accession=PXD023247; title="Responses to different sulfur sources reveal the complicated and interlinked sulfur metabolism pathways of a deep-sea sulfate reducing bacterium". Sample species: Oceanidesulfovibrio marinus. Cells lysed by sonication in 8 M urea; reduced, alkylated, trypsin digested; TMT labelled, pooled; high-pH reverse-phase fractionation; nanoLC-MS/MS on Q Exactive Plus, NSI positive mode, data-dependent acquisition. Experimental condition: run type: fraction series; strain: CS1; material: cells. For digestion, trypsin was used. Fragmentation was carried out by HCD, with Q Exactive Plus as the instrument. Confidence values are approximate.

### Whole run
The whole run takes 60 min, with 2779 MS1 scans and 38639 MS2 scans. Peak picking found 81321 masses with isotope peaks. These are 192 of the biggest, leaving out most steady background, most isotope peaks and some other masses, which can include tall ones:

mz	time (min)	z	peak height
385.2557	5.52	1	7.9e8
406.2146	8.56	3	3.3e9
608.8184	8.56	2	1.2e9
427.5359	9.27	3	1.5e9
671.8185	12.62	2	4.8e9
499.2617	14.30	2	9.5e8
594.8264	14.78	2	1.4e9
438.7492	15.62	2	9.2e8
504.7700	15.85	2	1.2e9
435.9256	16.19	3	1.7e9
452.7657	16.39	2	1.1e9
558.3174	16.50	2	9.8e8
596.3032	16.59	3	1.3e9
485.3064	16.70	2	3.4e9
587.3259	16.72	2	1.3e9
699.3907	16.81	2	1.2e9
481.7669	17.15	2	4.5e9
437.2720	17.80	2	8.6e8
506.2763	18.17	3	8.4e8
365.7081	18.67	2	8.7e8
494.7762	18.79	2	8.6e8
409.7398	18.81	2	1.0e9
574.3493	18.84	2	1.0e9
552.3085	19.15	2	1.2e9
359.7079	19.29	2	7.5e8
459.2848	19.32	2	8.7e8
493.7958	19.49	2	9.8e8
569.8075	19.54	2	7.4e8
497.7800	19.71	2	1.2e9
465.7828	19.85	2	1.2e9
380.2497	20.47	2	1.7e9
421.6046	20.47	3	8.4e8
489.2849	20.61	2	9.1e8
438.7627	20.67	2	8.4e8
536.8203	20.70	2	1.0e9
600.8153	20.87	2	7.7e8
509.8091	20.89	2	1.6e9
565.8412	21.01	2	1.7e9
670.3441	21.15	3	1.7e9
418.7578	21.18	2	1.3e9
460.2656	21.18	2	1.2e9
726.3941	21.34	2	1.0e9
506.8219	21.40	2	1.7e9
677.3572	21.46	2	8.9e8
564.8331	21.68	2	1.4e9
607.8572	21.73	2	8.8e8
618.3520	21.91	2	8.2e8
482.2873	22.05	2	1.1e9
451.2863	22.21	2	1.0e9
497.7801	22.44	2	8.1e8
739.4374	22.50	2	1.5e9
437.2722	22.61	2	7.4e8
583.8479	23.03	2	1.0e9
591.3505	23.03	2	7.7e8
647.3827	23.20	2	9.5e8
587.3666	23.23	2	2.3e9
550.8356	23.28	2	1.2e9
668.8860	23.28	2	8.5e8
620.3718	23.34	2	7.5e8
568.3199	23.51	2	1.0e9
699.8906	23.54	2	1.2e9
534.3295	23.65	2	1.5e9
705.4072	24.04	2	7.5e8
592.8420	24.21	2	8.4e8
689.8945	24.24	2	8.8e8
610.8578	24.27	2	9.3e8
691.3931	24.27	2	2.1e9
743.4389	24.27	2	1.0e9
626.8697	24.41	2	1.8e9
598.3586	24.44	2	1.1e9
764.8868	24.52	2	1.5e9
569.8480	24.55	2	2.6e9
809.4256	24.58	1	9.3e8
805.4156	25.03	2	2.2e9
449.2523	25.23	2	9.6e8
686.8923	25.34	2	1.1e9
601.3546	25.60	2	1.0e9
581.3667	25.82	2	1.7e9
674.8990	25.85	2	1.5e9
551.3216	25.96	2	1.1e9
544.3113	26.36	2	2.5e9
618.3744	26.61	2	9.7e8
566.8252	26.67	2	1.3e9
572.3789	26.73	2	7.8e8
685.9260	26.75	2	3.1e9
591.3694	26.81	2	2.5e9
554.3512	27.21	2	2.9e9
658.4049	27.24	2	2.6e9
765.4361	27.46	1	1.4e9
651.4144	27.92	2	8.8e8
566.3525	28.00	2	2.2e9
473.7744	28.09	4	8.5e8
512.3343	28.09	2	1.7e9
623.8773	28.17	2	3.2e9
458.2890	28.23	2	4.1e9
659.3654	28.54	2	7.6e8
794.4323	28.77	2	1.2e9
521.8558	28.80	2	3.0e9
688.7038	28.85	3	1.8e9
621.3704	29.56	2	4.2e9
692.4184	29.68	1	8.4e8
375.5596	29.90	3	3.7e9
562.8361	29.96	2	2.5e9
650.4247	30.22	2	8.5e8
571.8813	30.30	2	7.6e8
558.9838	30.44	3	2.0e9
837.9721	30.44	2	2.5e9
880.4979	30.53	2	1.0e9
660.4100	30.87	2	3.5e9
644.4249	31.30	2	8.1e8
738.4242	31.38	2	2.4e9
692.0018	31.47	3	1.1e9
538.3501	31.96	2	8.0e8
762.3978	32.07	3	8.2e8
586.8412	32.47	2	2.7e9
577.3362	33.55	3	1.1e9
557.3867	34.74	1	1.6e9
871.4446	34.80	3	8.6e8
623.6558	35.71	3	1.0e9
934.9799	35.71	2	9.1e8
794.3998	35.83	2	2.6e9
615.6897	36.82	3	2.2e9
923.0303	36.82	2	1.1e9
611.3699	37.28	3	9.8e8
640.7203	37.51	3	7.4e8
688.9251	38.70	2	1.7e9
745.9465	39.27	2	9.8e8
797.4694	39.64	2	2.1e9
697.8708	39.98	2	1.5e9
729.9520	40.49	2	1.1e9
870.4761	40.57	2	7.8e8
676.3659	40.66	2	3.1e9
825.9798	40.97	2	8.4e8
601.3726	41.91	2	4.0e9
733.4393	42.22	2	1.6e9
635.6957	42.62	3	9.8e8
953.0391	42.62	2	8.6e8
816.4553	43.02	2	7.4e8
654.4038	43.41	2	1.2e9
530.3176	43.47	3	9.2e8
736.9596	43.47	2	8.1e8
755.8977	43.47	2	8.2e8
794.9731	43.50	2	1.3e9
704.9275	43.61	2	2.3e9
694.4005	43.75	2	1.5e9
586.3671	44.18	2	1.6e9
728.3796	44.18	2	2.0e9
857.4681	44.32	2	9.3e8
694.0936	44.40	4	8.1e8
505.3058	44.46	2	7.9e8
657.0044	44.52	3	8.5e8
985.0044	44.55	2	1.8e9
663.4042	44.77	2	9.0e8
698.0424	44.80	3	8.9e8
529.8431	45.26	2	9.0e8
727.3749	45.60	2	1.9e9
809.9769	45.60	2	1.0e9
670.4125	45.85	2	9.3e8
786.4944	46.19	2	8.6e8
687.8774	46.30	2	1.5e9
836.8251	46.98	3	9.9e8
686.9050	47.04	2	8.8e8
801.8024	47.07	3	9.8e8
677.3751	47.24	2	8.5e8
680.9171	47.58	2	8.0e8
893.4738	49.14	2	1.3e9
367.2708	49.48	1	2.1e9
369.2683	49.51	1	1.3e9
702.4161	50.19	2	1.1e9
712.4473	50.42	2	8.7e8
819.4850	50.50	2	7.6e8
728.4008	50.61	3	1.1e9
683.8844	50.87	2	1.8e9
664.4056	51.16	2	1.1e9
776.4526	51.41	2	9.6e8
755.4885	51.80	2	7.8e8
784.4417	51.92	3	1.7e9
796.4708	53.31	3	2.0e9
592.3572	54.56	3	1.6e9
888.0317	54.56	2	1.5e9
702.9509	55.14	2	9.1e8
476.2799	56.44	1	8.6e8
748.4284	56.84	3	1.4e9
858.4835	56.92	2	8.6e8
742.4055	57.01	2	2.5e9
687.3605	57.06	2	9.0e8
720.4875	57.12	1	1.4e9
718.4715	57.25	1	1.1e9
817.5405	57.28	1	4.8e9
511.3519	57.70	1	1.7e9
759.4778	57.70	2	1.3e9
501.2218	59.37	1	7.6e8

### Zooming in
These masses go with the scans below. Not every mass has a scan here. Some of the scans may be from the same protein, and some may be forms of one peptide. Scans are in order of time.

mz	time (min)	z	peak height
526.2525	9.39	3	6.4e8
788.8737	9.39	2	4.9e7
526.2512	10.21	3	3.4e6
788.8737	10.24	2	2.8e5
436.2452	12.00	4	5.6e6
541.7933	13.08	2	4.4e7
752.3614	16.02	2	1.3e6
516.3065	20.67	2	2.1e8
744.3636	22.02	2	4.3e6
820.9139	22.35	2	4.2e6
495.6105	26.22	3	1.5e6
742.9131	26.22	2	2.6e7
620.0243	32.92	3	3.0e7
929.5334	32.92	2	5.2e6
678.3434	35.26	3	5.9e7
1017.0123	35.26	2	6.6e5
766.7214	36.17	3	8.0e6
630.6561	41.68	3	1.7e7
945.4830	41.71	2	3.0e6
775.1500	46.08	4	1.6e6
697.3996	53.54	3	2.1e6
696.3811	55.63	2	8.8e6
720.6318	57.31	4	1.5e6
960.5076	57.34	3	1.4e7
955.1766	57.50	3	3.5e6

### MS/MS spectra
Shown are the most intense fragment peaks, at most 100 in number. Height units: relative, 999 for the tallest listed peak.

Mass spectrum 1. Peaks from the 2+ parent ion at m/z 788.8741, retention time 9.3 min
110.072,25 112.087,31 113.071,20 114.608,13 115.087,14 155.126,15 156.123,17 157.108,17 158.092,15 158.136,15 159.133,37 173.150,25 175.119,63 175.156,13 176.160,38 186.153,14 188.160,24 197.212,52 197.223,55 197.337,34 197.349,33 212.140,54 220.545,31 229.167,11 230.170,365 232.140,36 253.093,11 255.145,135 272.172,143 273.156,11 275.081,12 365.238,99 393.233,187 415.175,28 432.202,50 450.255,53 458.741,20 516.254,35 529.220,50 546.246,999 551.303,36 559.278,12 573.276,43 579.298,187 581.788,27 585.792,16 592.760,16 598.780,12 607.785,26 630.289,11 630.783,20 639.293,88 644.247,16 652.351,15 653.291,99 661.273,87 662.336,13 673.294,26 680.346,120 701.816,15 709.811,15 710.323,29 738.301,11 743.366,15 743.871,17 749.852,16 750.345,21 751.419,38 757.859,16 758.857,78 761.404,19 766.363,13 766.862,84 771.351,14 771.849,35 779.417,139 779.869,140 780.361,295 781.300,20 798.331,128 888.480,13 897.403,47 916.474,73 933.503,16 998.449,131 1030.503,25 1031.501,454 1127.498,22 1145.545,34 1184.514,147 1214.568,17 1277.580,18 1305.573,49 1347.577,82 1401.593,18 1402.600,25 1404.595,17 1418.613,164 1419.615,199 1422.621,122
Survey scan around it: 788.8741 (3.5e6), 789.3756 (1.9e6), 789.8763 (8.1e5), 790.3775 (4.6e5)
Peptide: [+229.1629]-YGETVHDNC[+57.0215]PR
Certainty: high, 99%
Peak identities:
175.119: y1 +R
272.172: y2 +P
432.202: y3 +C[+57.0215]
546.246: y4 +N
661.273: y5 +D
798.331: y6 +H
897.403: y7 +V
998.449: y8 +T
1127.498: y9 +E
1184.514: y10 +G
592.760: y10(2+)
393.233: b1 +[+229.1629]-Y
450.255: b2 +G
579.298: b3 +E
680.346: b4 +T
779.417: b5 +V
916.474: b6 +H
458.741: b6(2+)
1031.501: b7 +D
516.254: b7(2+)
1145.545: b8 +N
573.276: b8(2+)
1305.573: b9 +C[+57.0215]
653.291: b9(2+)
701.816: b10(2+) +P
157.108: y1-18
158.092: y1-17
255.145: y2-17
415.175: y3-17
529.220: y4-17
644.247: y5-17
781.300: y6-17
662.336: b4-18
761.404: b5-18
365.238: a1
551.303: a3
652.351: a4
751.419: a5
888.480: a6
1277.580: a9
779.869: parent-18(2+)
780.361: parent-17(2+)
253.093: int HD
275.081: int NC[+57.0215]
110.072: immonium H
112.087: immonium R-17
230.170: tag ion

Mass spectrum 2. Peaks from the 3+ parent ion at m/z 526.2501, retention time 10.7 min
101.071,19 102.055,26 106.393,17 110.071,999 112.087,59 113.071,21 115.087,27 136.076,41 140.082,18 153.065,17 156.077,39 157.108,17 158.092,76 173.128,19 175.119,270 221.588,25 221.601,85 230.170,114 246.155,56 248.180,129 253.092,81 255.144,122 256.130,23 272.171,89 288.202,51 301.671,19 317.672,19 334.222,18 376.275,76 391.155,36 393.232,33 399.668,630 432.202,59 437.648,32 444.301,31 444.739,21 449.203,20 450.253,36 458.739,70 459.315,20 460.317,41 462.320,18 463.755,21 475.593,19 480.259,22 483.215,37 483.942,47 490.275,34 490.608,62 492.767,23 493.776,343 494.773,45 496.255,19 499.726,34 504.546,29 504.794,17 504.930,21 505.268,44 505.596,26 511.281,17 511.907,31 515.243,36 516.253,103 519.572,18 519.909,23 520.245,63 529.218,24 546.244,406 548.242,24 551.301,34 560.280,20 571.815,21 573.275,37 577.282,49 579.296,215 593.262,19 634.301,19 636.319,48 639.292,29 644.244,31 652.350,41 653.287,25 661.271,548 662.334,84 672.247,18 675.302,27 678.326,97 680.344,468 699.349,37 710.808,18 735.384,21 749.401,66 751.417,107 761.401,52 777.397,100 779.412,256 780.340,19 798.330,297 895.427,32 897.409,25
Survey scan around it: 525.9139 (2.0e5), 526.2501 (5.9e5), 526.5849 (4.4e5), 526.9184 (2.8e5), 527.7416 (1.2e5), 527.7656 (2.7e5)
The same neutral mass as scan 1, in a different charge state. The peaks in common include that scan's b8(2+), b9(2+), y1, y2, y3, y4, y5 and y6.
Peptide: [+229.1629]-YGETVHDNC[+57.0215]PR
Certainty: high, 99%
Peak identities:
175.119: y1 +R
272.171: y2 +P
432.202: y3 +C[+57.0215]
546.244: y4 +N
661.271: y5 +D
798.330: y6 +H
399.668: y6(2+)
449.203: y7(2+) +V
499.726: y8(2+) +T
393.232: b1 +[+229.1629]-Y
450.253: b2 +G
579.296: b3 +E
680.344: b4 +T
779.412: b5 +V
458.739: b6(2+) +H
516.253: b7(2+) +D
573.275: b8(2+) +N
653.287: b9(2+) +C[+57.0215]
157.108: y1-18
158.092: y1-17
255.144: y2-17
529.218: y4-17
644.244: y5-17
391.155: y6-17(2+)
662.334: b4-18
761.401: b5-18
551.301: a3
652.350: a4
751.417: a5
520.245: parent-18(3+)
253.092: int HD
102.055: immonium E
110.071: immonium H
112.087: immonium R-17
136.076: immonium Y
230.170: tag ion

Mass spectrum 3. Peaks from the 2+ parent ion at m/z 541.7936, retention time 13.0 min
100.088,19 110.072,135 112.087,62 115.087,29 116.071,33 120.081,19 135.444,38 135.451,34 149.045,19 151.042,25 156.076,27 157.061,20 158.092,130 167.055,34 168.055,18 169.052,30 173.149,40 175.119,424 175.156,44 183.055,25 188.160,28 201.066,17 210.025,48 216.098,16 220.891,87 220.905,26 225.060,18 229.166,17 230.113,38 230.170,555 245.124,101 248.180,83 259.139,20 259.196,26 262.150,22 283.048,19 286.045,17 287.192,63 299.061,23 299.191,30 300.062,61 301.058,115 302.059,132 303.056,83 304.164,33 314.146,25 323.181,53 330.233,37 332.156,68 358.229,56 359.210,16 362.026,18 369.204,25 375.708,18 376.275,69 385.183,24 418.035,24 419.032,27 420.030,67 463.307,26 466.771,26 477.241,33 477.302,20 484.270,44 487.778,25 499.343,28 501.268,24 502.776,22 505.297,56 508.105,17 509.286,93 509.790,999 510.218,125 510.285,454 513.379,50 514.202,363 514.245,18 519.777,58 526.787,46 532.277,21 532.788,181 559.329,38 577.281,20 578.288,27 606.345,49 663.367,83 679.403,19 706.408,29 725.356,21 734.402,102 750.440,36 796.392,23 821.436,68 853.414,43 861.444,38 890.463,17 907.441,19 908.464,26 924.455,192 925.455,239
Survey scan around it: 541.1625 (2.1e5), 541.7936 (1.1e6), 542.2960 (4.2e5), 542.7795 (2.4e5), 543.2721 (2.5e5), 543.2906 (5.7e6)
Peptide: [+229.1629]-GAFTGASSR
Certainty: high, 99%
Peak identities:
175.119: y1 +R
262.150: y2 +S
477.241: y5 +GAS
578.288: y6 +T
725.356: y7 +F
796.392: y8 +A
287.192: b1 +[+229.1629]-G
358.229: b2 +A
505.297: b3 +F
606.345: b4 +T
663.367: b5 +G
734.402: b6 +A
821.436: b7 +S
908.464: b8 +S
158.092: y1-17
245.124: y2-17
332.156: y3-17
890.463: b8-18
259.196: a1
330.233: a2
477.302: a3
706.408: a6
532.788: parent-18(2+)
216.098: int GAS
230.113: int TGA
112.087: immonium R-17
120.081: immonium F
230.170: tag ion

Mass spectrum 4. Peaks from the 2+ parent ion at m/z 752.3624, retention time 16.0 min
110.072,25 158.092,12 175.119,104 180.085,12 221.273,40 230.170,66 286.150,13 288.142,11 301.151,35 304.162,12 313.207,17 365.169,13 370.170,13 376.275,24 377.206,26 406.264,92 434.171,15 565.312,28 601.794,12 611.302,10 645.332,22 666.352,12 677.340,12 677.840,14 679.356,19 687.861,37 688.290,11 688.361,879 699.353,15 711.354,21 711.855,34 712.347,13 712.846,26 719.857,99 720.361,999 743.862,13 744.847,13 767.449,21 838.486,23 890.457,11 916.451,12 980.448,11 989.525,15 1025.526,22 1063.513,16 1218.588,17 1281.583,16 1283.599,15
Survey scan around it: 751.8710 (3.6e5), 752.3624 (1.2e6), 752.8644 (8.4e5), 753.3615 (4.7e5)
Peptide: [+229.1629]-M[+15.9949]FSQNTVM[+15.9949]ER
Certainty: fairly high, 90%
Peak identities:
175.119: y1 +R
304.162: y2 +E
980.448: y8
377.206: b1 +[+229.1629]-M[+15.9949]
611.302: b3 +FS
158.092: y1-17
286.150: y2-18
434.171: y3-17
916.451: y8-64
1063.513: y9-64
890.457: b6-64
989.525: b7-64
720.361: parent-64(2+)
230.170: tag ion

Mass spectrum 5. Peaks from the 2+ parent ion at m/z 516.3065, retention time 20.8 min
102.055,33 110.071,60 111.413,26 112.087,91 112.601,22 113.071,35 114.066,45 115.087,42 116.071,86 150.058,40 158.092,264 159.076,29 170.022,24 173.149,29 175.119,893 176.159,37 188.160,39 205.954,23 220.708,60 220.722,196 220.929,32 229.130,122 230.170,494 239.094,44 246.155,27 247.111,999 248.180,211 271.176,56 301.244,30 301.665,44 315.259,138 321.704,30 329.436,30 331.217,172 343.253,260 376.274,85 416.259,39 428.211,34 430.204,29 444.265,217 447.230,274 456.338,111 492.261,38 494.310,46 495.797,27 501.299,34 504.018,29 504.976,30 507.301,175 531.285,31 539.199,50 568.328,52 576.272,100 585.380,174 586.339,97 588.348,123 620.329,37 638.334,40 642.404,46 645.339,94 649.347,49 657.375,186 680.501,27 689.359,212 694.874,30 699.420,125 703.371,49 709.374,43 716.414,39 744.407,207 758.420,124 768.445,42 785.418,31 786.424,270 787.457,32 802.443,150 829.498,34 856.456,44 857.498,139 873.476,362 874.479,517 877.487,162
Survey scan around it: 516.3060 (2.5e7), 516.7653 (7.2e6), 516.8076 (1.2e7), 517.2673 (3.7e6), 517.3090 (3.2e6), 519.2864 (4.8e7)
Peptide: [+229.1629]-LLEGGSAR
Certainty: high, 99%
Peak identities:
175.119: y1 +R
246.155: y2 +A
447.230: y5 +GGS
576.272: y6 +E
689.359: y7 +L
343.253: b1 +[+229.1629]-L
456.338: b2 +L
585.380: b3 +E
642.404: b4 +G
699.420: b5 +G
857.498: b7 +SA
158.092: y1-17
229.130: y2-17
430.204: y5-17
768.445: b6-18
315.259: a1
829.498: a7
507.301: parent-18(2+)
102.055: immonium E
112.087: immonium R-17
230.170: tag ion
Probably mixed in: [+229.1629]-VDNSVLR, charge 2, m/z 516.31; its peaks: b2 444.265, y5 588.348, b4 645.339, y6 703.371, b5 744.407

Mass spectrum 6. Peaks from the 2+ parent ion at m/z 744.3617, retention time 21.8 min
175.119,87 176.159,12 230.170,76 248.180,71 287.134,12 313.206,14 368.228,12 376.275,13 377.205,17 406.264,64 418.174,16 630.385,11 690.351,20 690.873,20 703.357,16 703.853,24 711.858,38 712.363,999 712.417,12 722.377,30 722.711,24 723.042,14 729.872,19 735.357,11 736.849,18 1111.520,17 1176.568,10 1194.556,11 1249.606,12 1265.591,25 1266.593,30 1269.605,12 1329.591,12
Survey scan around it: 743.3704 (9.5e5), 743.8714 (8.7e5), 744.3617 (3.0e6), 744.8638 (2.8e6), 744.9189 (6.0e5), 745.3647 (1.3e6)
Peptide: [+229.1629]-M[+15.9949]FSQNTVMER
Certainty: low, 60%
Peak identities:
175.119: y1 +R
1111.520: y9
377.205: b1 +[+229.1629]-M[+15.9949]
287.134: y2-17
418.174: y3-17
1249.606: b9-64
712.363: parent-64(2+)
735.357: parent-18(2+)
230.170: tag ion

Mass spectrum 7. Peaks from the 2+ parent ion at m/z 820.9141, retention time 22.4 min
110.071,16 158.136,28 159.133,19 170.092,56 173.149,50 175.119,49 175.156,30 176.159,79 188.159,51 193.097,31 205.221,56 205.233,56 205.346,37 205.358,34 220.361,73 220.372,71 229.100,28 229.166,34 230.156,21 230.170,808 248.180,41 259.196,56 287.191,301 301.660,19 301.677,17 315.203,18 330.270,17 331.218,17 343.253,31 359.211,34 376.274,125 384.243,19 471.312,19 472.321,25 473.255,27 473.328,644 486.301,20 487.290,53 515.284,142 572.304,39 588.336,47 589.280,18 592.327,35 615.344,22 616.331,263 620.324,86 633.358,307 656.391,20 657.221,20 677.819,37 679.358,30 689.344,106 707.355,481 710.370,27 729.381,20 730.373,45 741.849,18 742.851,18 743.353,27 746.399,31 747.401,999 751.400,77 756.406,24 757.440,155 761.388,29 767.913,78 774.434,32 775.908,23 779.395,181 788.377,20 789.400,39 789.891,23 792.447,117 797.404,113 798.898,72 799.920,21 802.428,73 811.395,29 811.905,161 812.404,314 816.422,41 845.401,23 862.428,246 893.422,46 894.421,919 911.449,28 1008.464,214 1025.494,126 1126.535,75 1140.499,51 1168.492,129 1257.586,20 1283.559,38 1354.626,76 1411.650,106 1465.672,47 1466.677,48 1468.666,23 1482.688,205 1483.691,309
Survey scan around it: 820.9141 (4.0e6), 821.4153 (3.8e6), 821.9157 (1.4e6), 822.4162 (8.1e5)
Peptide: [+229.1629]-GPMTYN[+0.9840]NC[+57.0215]PK[+229.1629]
Certainty: high, 99%
Peak identities:
376.274: y1 +K[+229.1629]
473.328: y2 +P
633.358: y3 +C[+57.0215]
747.401: y4 +N
862.428: y5 +N[+0.9840]
1025.494: y6 +Y
1126.535: y7 +T
1257.586: y8 +M
1354.626: y9 +P
677.819: y9(2+)
287.191: b1 +[+229.1629]-G
384.243: b2 +P
515.284: b3 +M
616.331: b4 +T
779.395: b5 +Y
894.421: b6 +N[+0.9840]
1008.464: b7 +N
1168.492: b8 +C[+57.0215]
615.344: y3-18
730.373: y4-17
845.401: y5-17
761.388: b5-18
259.196: a1
487.290: a3
588.336: a4
751.400: a5
1140.499: a8
811.905: parent-18(2+)
812.404: parent-17(2+)
229.100: int PM
230.170: tag ion

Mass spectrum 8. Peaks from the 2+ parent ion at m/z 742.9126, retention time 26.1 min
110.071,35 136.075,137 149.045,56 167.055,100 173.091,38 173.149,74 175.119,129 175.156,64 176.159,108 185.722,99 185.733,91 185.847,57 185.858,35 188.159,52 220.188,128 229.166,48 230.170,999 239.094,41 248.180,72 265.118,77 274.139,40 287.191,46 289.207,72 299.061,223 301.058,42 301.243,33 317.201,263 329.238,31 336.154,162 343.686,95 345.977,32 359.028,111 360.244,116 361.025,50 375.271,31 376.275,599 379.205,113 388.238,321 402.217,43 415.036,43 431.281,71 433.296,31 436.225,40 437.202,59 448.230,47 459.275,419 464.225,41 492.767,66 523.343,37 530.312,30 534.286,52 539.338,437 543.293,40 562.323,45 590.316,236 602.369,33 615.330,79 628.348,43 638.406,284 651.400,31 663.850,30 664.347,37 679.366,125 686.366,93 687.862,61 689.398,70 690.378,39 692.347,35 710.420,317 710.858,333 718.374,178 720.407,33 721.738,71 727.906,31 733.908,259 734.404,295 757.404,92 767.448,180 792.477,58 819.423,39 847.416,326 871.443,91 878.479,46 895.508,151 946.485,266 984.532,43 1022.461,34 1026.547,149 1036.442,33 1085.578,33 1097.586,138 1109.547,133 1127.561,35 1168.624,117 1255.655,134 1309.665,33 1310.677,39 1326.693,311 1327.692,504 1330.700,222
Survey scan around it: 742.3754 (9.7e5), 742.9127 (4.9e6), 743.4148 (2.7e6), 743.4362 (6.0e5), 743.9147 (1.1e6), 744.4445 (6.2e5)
Peptide: [+229.1629]-SAAMQEVYK[+229.1629]
Certainty: high, 99%
Peak identities:
376.275: y1 +K[+229.1629]
539.338: y2 +Y
638.406: y3 +V
767.448: y4 +E
895.508: y5 +Q
1026.547: y6 +M
1097.586: y7 +A
1168.624: y8 +A
317.201: b1 +[+229.1629]-S
388.238: b2 +A
459.275: b3 +A
590.316: b4 +M
718.374: b5 +Q
847.416: b6 +E
946.485: b7 +V
1109.547: b8 +Y
878.479: y5-17
289.207: a1
360.244: a2
431.281: a3
562.323: a4
690.378: a5
819.423: a6
733.908: parent-18(2+)
734.404: parent-17(2+)
136.075: immonium Y
230.170: tag ion

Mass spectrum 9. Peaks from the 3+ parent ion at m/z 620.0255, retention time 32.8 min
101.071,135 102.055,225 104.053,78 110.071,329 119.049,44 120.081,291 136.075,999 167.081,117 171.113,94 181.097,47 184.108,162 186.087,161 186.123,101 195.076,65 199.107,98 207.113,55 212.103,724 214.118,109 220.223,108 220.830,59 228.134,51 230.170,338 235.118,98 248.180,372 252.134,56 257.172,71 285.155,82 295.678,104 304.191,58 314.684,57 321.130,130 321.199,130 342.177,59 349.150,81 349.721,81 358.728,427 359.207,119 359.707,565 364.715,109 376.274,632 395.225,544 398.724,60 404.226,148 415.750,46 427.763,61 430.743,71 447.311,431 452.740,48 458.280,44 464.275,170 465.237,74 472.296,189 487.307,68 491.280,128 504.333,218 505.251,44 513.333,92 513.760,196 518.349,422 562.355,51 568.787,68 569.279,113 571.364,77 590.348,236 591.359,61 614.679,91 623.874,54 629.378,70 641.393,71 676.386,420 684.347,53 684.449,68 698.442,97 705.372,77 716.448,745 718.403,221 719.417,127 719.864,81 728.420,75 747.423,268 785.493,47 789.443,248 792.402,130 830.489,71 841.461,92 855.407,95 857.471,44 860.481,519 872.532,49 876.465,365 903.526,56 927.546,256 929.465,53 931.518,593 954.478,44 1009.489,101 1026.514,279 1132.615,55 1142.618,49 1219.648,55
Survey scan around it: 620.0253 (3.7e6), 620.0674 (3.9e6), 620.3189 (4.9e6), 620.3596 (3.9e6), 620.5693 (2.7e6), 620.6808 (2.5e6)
Peptide: [+229.1629]-FGGVQAAAPNPTAAK[+229.1629]
Certainty: high, 99%
Peak identities:
376.274: y1 +K[+229.1629]
447.311: y2 +A
518.349: y3 +A
716.448: y5 +PT
358.728: y5(2+)
830.489: y6 +N
415.750: y6(2+)
927.546: y7 +P
464.275: y7(2+)
491.280: b3 +[+229.1629]-FGG
590.348: b4 +V
718.403: b5 +Q
789.443: b6 +A
860.481: b7 +A
931.518: b8 +A
1142.618: b10 +PN
698.442: y5-18
349.721: y5-18(2+)
562.355: a4
903.526: a8
214.118: int GGV
285.155: int GVQ
342.177: int GGVQ
101.071: immonium Q
120.081: immonium F
230.170: tag ion

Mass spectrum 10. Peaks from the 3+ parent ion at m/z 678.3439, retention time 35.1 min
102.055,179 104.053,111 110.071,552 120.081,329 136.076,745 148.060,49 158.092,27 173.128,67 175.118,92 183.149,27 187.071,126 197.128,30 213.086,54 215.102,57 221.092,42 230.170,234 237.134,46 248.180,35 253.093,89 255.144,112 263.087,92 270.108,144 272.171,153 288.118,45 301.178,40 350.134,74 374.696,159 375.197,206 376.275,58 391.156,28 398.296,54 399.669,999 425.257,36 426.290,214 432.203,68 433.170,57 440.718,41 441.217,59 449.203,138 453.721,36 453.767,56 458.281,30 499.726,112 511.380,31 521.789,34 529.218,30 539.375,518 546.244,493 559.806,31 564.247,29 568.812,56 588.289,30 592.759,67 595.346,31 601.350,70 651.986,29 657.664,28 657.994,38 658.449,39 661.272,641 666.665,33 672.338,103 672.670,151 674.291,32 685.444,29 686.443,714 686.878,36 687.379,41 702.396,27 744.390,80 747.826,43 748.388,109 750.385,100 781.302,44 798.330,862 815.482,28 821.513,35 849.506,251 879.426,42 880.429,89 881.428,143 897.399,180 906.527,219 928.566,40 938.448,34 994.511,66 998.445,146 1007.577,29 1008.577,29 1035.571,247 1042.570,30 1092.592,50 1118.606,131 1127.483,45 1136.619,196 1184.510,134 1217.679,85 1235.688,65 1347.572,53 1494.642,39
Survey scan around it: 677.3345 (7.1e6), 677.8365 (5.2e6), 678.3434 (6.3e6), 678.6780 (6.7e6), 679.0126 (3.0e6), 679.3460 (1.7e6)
Against scan 1, the neutral mass is about 456.28 Da heavier. The peaks in common include that scan's y4, y5, y6, y7, y8, y9, y10 and y10(2+). Moved by the same mass: scan 1's b1 to 849.506 (b5 here), b2 to 906.527 (b6 here), b3 to 1035.571 (b7 here), b4 to 1136.619 (b8 here), b5 to 1235.688 (b9 here).
Peptide: [+229.1629]-PVLFYGETVHDNC[+57.0215]PR
Certainty: high, 99%
Peak identities:
175.118: y1 +R
272.171: y2 +P
432.203: y3 +C[+57.0215]
546.244: y4 +N
661.272: y5 +D
798.330: y6 +H
399.669: y6(2+)
897.399: y7 +V
449.203: y7(2+)
998.445: y8 +T
499.726: y8(2+)
1127.483: y9 +E
564.247: y9(2+)
1184.510: y10 +G
592.759: y10(2+)
1347.572: y11 +Y
674.291: y11(2+)
1494.642: y12 +F
747.826: y12(2+)
426.290: b2 +[+229.1629]-PV
539.375: b3 +L
686.443: b4 +F
849.506: b5 +Y
906.527: b6 +G
1035.571: b7 +E
1136.619: b8 +T
1235.688: b9 +V
686.878: b10(2+) +H
744.390: b11(2+) +D
881.428: b13(2+) +NC[+57.0215]
158.092: y1-17
255.144: y2-17
529.218: y4-17
781.302: y6-17
391.156: y6-17(2+)
1118.606: b8-18
1217.679: b9-18
398.296: a2
511.380: a3
658.449: a4
821.513: a5
1007.577: a7
672.338: parent-18(3+)
672.670: parent-17(3+)
187.071: int GE
221.092: int YG
237.134: int VH
253.093: int HD
270.108: int GET-18
288.118: int GET
350.134: int YGE
102.055: immonium E
110.071: immonium H
120.081: immonium F
136.076: immonium Y
230.170: tag ion
687.379: b10(2+)+i
1008.577: a7+i

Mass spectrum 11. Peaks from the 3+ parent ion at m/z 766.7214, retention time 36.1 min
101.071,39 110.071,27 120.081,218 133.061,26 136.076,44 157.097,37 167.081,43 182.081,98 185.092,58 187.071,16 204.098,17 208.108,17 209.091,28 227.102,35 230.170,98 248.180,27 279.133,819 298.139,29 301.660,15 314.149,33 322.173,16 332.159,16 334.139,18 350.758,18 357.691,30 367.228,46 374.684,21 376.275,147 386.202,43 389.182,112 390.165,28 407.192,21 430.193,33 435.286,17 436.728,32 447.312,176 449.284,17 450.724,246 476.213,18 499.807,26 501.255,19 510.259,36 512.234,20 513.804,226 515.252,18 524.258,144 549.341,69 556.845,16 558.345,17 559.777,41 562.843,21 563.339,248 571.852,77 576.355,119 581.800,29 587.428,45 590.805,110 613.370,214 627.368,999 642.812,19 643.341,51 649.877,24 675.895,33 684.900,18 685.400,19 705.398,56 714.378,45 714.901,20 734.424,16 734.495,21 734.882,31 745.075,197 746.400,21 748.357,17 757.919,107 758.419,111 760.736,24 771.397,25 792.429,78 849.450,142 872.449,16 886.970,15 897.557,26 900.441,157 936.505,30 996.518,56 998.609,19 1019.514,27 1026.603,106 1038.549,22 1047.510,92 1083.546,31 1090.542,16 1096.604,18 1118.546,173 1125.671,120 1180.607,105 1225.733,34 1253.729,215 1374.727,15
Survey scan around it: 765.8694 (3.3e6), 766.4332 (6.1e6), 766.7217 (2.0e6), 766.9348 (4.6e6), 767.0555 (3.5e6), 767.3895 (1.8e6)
Peptide: [+229.1629]-HFEAGEFAPSFGSEEAK[+229.1629]
Certainty: high, 99%
Peak identities:
376.275: y1 +K[+229.1629]
447.312: y2 +A
576.355: y3 +E
705.398: y4 +E
792.429: y5 +S
849.450: y6 +G
996.518: y7 +F
1083.546: y8 +S
1180.607: y9 +P
590.805: y9(2+)
367.228: b1 +[+229.1629]-H
643.341: b3 +FE
322.173: b3(2+)
714.378: b4 +A
357.691: b4(2+)
771.397: b5 +G
386.202: b5(2+)
900.441: b6 +E
450.724: b6(2+)
1047.510: b7 +F
524.258: b7(2+)
1118.546: b8 +A
559.777: b8(2+)
558.345: y3-18
581.800: y9-18(2+)
515.252: b7-18(2+)
642.812: b10-18(2+)
872.449: a6
1019.514: a7
314.149: int PSF-18
332.159: int PSF
334.139: int GEF
389.182: int PSFG
476.213: int PSFGS
110.071: immonium H
120.081: immonium F
230.170: tag ion

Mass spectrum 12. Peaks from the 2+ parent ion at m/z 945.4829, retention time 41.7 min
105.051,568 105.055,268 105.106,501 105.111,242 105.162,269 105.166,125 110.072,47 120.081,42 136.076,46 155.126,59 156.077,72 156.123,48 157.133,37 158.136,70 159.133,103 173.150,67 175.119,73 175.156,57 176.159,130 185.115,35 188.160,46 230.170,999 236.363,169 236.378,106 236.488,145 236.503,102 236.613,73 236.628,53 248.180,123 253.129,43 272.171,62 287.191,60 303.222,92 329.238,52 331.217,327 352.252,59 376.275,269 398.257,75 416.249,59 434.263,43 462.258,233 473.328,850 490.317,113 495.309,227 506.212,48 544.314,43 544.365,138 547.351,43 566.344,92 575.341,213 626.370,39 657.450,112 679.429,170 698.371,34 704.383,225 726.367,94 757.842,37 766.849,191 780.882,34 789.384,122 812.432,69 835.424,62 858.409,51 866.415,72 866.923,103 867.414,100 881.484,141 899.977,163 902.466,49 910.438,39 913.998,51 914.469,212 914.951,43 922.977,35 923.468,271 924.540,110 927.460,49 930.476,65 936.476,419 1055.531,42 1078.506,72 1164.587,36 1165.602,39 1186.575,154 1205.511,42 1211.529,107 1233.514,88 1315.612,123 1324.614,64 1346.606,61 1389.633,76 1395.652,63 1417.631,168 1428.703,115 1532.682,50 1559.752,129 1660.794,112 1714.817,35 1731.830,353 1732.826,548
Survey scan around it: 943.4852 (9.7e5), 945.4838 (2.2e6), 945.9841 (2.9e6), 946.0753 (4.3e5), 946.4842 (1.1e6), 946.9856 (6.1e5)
Peptide: [+229.1629]-TMLEMC[+57.0215]SEIAPK[+229.1629] with a sodium ion in place of a proton (+21.982 Da); the site is not settled
Certainty: fairly high, 90%
Peak identities:
376.275: y1 +K[+229.1629]
473.328: y2 +P
544.365: y3 +A
657.450: y4 +I
1055.531: y7 +C[+57.0215]SE[+21.9819]
1186.575: y8 +M
1315.612: y9 +E
1428.703: y10 +L
1559.752: y11 +M
331.217: b1 +[+229.1629]-T
462.258: b2 +M
575.341: b3 +L
704.383: b4 +E
835.424: b5 +M
1233.514: b8 +C[+57.0215]SE[+21.9819]
1346.606: b9 +I
1417.631: b10 +A
303.222: a1
434.263: a2
547.351: a3
1205.511: a8
1389.633: a10
936.476: parent-18(2+)
230.170: tag ion

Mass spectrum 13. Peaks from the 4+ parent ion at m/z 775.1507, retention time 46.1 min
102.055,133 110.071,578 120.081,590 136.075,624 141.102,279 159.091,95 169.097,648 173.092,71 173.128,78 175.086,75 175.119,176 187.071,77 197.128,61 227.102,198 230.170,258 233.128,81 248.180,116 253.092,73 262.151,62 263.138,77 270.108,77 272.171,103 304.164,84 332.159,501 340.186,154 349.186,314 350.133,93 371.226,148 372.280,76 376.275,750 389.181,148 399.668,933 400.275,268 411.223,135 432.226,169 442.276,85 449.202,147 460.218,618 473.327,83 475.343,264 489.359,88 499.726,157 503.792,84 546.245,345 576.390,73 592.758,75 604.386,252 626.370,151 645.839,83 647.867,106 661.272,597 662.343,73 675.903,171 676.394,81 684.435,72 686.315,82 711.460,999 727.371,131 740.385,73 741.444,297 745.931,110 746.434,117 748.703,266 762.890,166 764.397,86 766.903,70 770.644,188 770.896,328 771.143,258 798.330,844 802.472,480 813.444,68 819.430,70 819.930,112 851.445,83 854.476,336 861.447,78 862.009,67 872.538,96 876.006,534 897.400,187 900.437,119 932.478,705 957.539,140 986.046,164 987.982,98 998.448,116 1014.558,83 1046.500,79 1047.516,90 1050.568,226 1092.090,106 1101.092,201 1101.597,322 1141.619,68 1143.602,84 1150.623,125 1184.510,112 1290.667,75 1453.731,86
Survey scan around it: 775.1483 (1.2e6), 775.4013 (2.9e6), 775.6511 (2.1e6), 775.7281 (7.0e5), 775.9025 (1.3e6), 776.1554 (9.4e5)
Against scan 10, this peptide measures about 1064.56 Da heavier. Shared peaks include that scan's y6, y6(2+), y7, y7(2+), y8, y8(2+), y10 and y10(2+).
Peptide: [+229.1629]-GLPELDGLNRPVLFYGETVHDNC[+57.0215]PR
Certainty: high, 99%
Peak identities:
175.119: y1 +R
272.171: y2 +P
546.245: y4 +NC[+57.0215]
661.272: y5 +D
798.330: y6 +H
399.668: y6(2+)
897.400: y7 +V
449.202: y7(2+)
998.448: y8 +T
499.726: y8(2+)
1184.510: y10 +GE
592.758: y10(2+)
748.703: y19(3+)
400.275: b2 +[+229.1629]-GL
626.370: b4 +PE
854.476: b6 +LD
647.867: b10(2+)
745.931: b12(2+) +PV
802.472: b13(2+) +L
876.006: b14(2+) +F
957.539: b15(2+) +Y
986.046: b16(2+) +G
1050.568: b17(2+) +E
1101.092: b18(2+) +T
1150.623: b19(2+) +V
851.445: b21(3+) +HD
1092.090: b18-18(2+)
1141.619: b19-18(2+)
1453.731: b24-17(2+)
372.280: a2
770.644: parent-18(4+)
770.896: parent-17(4+)
187.071: int GE
197.128: int PV
227.102: int PE
253.092: int HD
340.186: int LPE
350.133: int YGE
102.055: immonium E
110.071: immonium H
120.081: immonium F
136.075: immonium Y
230.170: tag ion
746.434: b12(2+)+i
771.143: parent-17(4+)+i
1101.597: b18(2+)+i

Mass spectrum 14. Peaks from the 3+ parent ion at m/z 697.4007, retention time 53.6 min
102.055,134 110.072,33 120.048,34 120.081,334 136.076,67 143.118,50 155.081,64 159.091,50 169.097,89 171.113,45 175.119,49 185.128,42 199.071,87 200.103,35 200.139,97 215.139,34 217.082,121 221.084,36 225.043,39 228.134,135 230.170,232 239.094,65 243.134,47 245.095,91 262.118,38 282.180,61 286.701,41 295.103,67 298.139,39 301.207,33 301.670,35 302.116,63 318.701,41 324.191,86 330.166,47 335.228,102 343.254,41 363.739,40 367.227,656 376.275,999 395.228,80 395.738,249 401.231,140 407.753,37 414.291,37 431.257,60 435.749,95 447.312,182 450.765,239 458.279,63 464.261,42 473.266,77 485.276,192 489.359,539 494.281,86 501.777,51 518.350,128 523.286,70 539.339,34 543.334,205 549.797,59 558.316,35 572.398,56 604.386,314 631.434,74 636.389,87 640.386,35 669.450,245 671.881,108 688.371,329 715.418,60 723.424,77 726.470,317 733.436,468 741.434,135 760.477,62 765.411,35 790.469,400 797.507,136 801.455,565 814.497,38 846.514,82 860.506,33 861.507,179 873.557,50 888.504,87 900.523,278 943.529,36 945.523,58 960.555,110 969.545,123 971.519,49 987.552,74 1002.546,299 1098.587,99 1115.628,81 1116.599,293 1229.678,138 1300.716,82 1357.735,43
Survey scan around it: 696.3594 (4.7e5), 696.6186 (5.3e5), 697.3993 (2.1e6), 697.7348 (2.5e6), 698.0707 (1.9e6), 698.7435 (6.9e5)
Peptide: [+229.1629]-IDTELVSELAGPM[+15.9949]LK[+229.1629]
Certainty: high, 99%
Peak identities:
376.275: y1 +K[+229.1629]
489.359: y2 +L
636.389: y3 +M[+15.9949]
318.701: y3(2+)
367.227: y4(2+) +P
790.469: y5 +G
395.738: y5(2+)
861.507: y6 +A
431.257: y6(2+)
343.254: b1 +[+229.1629]-I
458.279: b2 +D
688.371: b4 +TE
801.455: b5 +L
900.523: b6 +V
987.552: b7 +S
1116.599: b8 +E
1229.678: b9 +L
1300.716: b10 +A
1357.735: b11 +G
572.398: y3-64
286.701: y3-64(2+)
669.450: y4-64
335.228: y4-64(2+)
726.470: y5-64
363.739: y5-64(2+)
797.507: y6-64
969.545: b7-18
1098.587: b8-18
155.081: int GP
185.128: int LA
199.071: int DT-18
215.139: int EL-28
217.082: int DT
243.134: int EL
245.095: int PM[+15.9949]
302.116: int GPM[+15.9949]
330.166: int SEL
102.055: immonium E
230.170: tag ion

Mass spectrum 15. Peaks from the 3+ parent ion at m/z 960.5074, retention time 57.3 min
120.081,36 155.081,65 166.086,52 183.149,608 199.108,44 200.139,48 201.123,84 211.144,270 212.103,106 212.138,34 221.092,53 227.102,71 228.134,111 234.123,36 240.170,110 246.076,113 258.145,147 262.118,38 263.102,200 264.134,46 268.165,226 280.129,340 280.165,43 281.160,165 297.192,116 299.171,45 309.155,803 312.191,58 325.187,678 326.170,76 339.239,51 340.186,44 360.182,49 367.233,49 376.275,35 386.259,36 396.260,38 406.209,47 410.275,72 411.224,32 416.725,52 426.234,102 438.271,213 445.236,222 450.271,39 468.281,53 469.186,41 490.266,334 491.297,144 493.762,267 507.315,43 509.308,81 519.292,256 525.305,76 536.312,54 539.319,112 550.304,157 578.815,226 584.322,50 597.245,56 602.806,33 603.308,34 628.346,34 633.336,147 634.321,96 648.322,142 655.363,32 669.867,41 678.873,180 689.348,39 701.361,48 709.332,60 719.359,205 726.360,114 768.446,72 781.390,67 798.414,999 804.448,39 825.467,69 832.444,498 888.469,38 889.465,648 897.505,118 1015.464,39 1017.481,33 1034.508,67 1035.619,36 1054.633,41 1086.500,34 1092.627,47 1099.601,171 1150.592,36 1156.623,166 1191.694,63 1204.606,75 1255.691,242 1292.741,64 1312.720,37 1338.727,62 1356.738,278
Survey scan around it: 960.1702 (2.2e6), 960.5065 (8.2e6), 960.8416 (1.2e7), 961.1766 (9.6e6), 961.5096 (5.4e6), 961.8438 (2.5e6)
Peptide: [+229.1629]-GVM[+15.9949]DALGPLGVTPINIAGC[+57.0215]PPNPINF
Certainty: high, 99%
Peak identities:
166.086: y1 +F
280.129: y2 +N
490.266: y4 +PI
701.361: y6 +PN
798.414: y7 +P
1015.464: y9 +GC[+57.0215]
1086.500: y10 +A
386.259: b2 +[+229.1629]-GV
648.322: b4 +M[+15.9949]D
719.359: b5 +A
832.444: b6 +L
889.465: b7 +G
1099.601: b9 +PL
1156.623: b10 +G
1255.691: b11 +V
1356.738: b12 +T
262.118: y2-18
263.102: y2-17
781.390: y7-17
584.322: b4-64
655.363: b5-64
768.446: b6-64
825.467: b7-64
1092.627: b10-64
1191.694: b11-64
1292.741: b12-64
1338.727: b12-18
804.448: a6
258.145: int GVT
268.165: int LGP
299.171: int NIA
309.155: int PPN
312.191: int TPI
325.187: int PIN
367.233: int PLGV
406.209: int PPNP
426.234: int TPIN
438.271: int PINI
468.281: int PLGVT
469.186: int C[+57.0215]PPN
509.308: int PINIA
519.292: int PPNPI
633.336: int PPNPIN
120.081: immonium F

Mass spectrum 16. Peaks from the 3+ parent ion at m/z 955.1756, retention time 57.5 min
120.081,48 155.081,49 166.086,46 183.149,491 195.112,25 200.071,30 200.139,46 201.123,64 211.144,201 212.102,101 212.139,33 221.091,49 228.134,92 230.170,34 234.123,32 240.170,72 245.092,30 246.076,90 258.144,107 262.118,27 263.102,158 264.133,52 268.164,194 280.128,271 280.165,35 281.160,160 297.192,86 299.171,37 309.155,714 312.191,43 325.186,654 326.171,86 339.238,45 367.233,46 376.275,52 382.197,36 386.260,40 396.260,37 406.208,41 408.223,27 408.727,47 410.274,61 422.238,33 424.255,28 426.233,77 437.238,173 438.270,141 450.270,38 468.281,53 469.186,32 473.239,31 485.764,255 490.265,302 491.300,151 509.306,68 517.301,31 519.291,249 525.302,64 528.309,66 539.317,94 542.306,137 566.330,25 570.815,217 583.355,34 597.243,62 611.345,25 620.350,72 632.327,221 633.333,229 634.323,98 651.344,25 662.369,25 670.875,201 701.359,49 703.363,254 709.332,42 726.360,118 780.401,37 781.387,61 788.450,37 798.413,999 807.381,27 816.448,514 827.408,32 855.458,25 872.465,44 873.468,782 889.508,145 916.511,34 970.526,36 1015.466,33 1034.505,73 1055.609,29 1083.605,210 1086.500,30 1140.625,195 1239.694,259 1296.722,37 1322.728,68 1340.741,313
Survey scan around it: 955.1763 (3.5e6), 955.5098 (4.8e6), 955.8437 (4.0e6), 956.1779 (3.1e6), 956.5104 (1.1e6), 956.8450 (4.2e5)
Against scan 15, the neutral mass is about 16.00 Da lighter. Shared peaks include scan 15's b2, y1, y2, y4, y6, y7, y9 and y10. Shifted by that mass: scan 15's b4 to 632.327, b5 to 703.363, b6 to 816.448, b7 to 873.468, b9 to 1083.605.
Peptide: [+229.1629]-GVMDALGPLGVTPINIAGC[+57.0215]PPNPINF
Certainty: high, 99%
Peak identities:
166.086: y1 +F
280.128: y2 +N
490.265: y4 +PI
701.359: y6 +PN
798.413: y7 +P
1015.466: y9 +GC[+57.0215]
1086.500: y10 +A
386.260: b2 +[+229.1629]-GV
517.301: b3 +M
632.327: b4 +D
703.363: b5 +A
816.448: b6 +L
873.468: b7 +G
970.526: b8 +P
1083.605: b9 +L
1140.625: b10 +G
1239.694: b11 +V
1340.741: b12 +T
262.118: y2-18
263.102: y2-17
473.239: y4-17
781.387: y7-17
855.458: b7-18
1322.728: b12-18
788.450: a6
1055.609: a9
155.081: int GP
183.149: int PL-28
195.112: int PP
200.139: int IN-28
201.123: int VT
211.144: int PL
212.102: int PN
228.134: int IN
258.144: int GVT
268.164: int LGP
299.171: int NIA
309.155: int PPN
312.191: int TPI
325.186: int PIN
367.233: int PLGV
406.208: int PPNP
422.238: int PNPI
426.233: int TPIN
438.270: int PINI
468.281: int PLGVT
469.186: int C[+57.0215]PPN
509.306: int PINIA
519.291: int PPNPI
566.330: int PINIAG
633.333: int PPNPIN
120.081: immonium F
230.170: tag ion

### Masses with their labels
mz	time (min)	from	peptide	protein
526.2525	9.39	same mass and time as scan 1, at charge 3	[+229.1629]-YGETVHDNC[+57.0215]PR	cytochrome-c3 hydrogenase (A0A6P1ZIM3)
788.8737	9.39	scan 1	[+229.1629]-YGETVHDNC[+57.0215]PR	cytochrome-c3 hydrogenase (A0A6P1ZIM3)
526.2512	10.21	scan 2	[+229.1629]-YGETVHDNC[+57.0215]PR	cytochrome-c3 hydrogenase (A0A6P1ZIM3)
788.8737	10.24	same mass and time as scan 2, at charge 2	[+229.1629]-YGETVHDNC[+57.0215]PR	cytochrome-c3 hydrogenase (A0A6P1ZIM3)
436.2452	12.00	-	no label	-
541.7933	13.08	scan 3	[+229.1629]-GAFTGASSR	DNA-binding transcriptional regulator NtrC (A0ABX6NGC6)
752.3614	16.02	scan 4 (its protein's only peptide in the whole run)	[+229.1629]-M[+15.9949]FSQNTVM[+15.9949]ER	Protein phosphatase CheZ (A0A6P1ZK76) (rests on one peptide)
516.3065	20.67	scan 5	[+229.1629]-LLEGGSAR	FAD-binding FR-type domain-containing protein (A0ABX6NAA9)
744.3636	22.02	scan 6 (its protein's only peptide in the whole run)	[+229.1629]-M[+15.9949]FSQNTVMER (uncertain)	Protein phosphatase CheZ (A0A6P1ZK76), if the peptide is right (rests on one peptide)
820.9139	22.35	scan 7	[+229.1629]-GPMTYN[+0.9840]NC[+57.0215]PK[+229.1629]	cytochrome-c3 hydrogenase (A0A6P1ZIM3)
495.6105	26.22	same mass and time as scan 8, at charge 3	[+229.1629]-SAAMQEVYK[+229.1629]	DNA-binding transcriptional regulator NtrC (A0ABX6NGC6)
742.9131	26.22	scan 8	[+229.1629]-SAAMQEVYK[+229.1629]	DNA-binding transcriptional regulator NtrC (A0ABX6NGC6)
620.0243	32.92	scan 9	[+229.1629]-FGGVQAAAPNPTAAK[+229.1629]	cytochrome-c3 hydrogenase (A0A6P1ZIM3)
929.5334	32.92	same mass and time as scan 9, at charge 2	[+229.1629]-FGGVQAAAPNPTAAK[+229.1629]	cytochrome-c3 hydrogenase (A0A6P1ZIM3)
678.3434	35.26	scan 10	[+229.1629]-PVLFYGETVHDNC[+57.0215]PR	cytochrome-c3 hydrogenase (A0A6P1ZIM3)
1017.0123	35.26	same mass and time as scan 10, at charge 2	[+229.1629]-PVLFYGETVHDNC[+57.0215]PR	cytochrome-c3 hydrogenase (A0A6P1ZIM3)
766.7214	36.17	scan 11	[+229.1629]-HFEAGEFAPSFGSEEAK[+229.1629]	cytochrome-c3 hydrogenase (A0A6P1ZIM3)
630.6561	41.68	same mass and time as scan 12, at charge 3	[+229.1629]-TMLEMC[+57.0215]SEIAPK[+229.1629] + a sodium ion in place of a proton (+21.982 Da) (site open)	cytochrome-c3 hydrogenase (A0A6P1ZIM3)
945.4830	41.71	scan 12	[+229.1629]-TMLEMC[+57.0215]SEIAPK[+229.1629] + a sodium ion in place of a proton (+21.982 Da) (site open)	cytochrome-c3 hydrogenase (A0A6P1ZIM3)
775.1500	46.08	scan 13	[+229.1629]-GLPELDGLNRPVLFYGETVHDNC[+57.0215]PR	cytochrome-c3 hydrogenase (A0A6P1ZIM3)
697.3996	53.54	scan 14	[+229.1629]-IDTELVSELAGPM[+15.9949]LK[+229.1629]	FAD-binding FR-type domain-containing protein (A0ABX6NAA9)
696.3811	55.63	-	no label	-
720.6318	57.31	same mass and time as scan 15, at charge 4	[+229.1629]-GVM[+15.9949]DALGPLGVTPINIAGC[+57.0215]PPNPINF	cytochrome-c3 hydrogenase (A0A6P1ZIM3)
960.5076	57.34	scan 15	[+229.1629]-GVM[+15.9949]DALGPLGVTPINIAGC[+57.0215]PPNPINF	cytochrome-c3 hydrogenase (A0A6P1ZIM3)
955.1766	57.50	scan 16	[+229.1629]-GVMDALGPLGVTPINIAGC[+57.0215]PPNPINF	cytochrome-c3 hydrogenase (A0A6P1ZIM3)

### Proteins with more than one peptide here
- Scans 1, 2, 7, 9, 10, 11, 12, 13, 15 and 16: 8 peptides of cytochrome-c3 hydrogenase (DQK91_07030, A0A6P1ZIM3). These scans cover residues 141-152, 165-205, 216-240, 243-259 and 271-280 of its 314 residues.
- Scans 3 and 8: 2 peptides of DNA-binding transcriptional regulator NtrC (E8L03_12085, A0ABX6NGC6). These scans cover residues 145-153 and 216-224 of its 477 residues.
- Scans 5 and 14: 2 peptides of FAD-binding FR-type domain-containing protein (E8L03_00745, A0ABX6NAA9). These scans cover residues 42-49 and 414-428 of its 471 residues.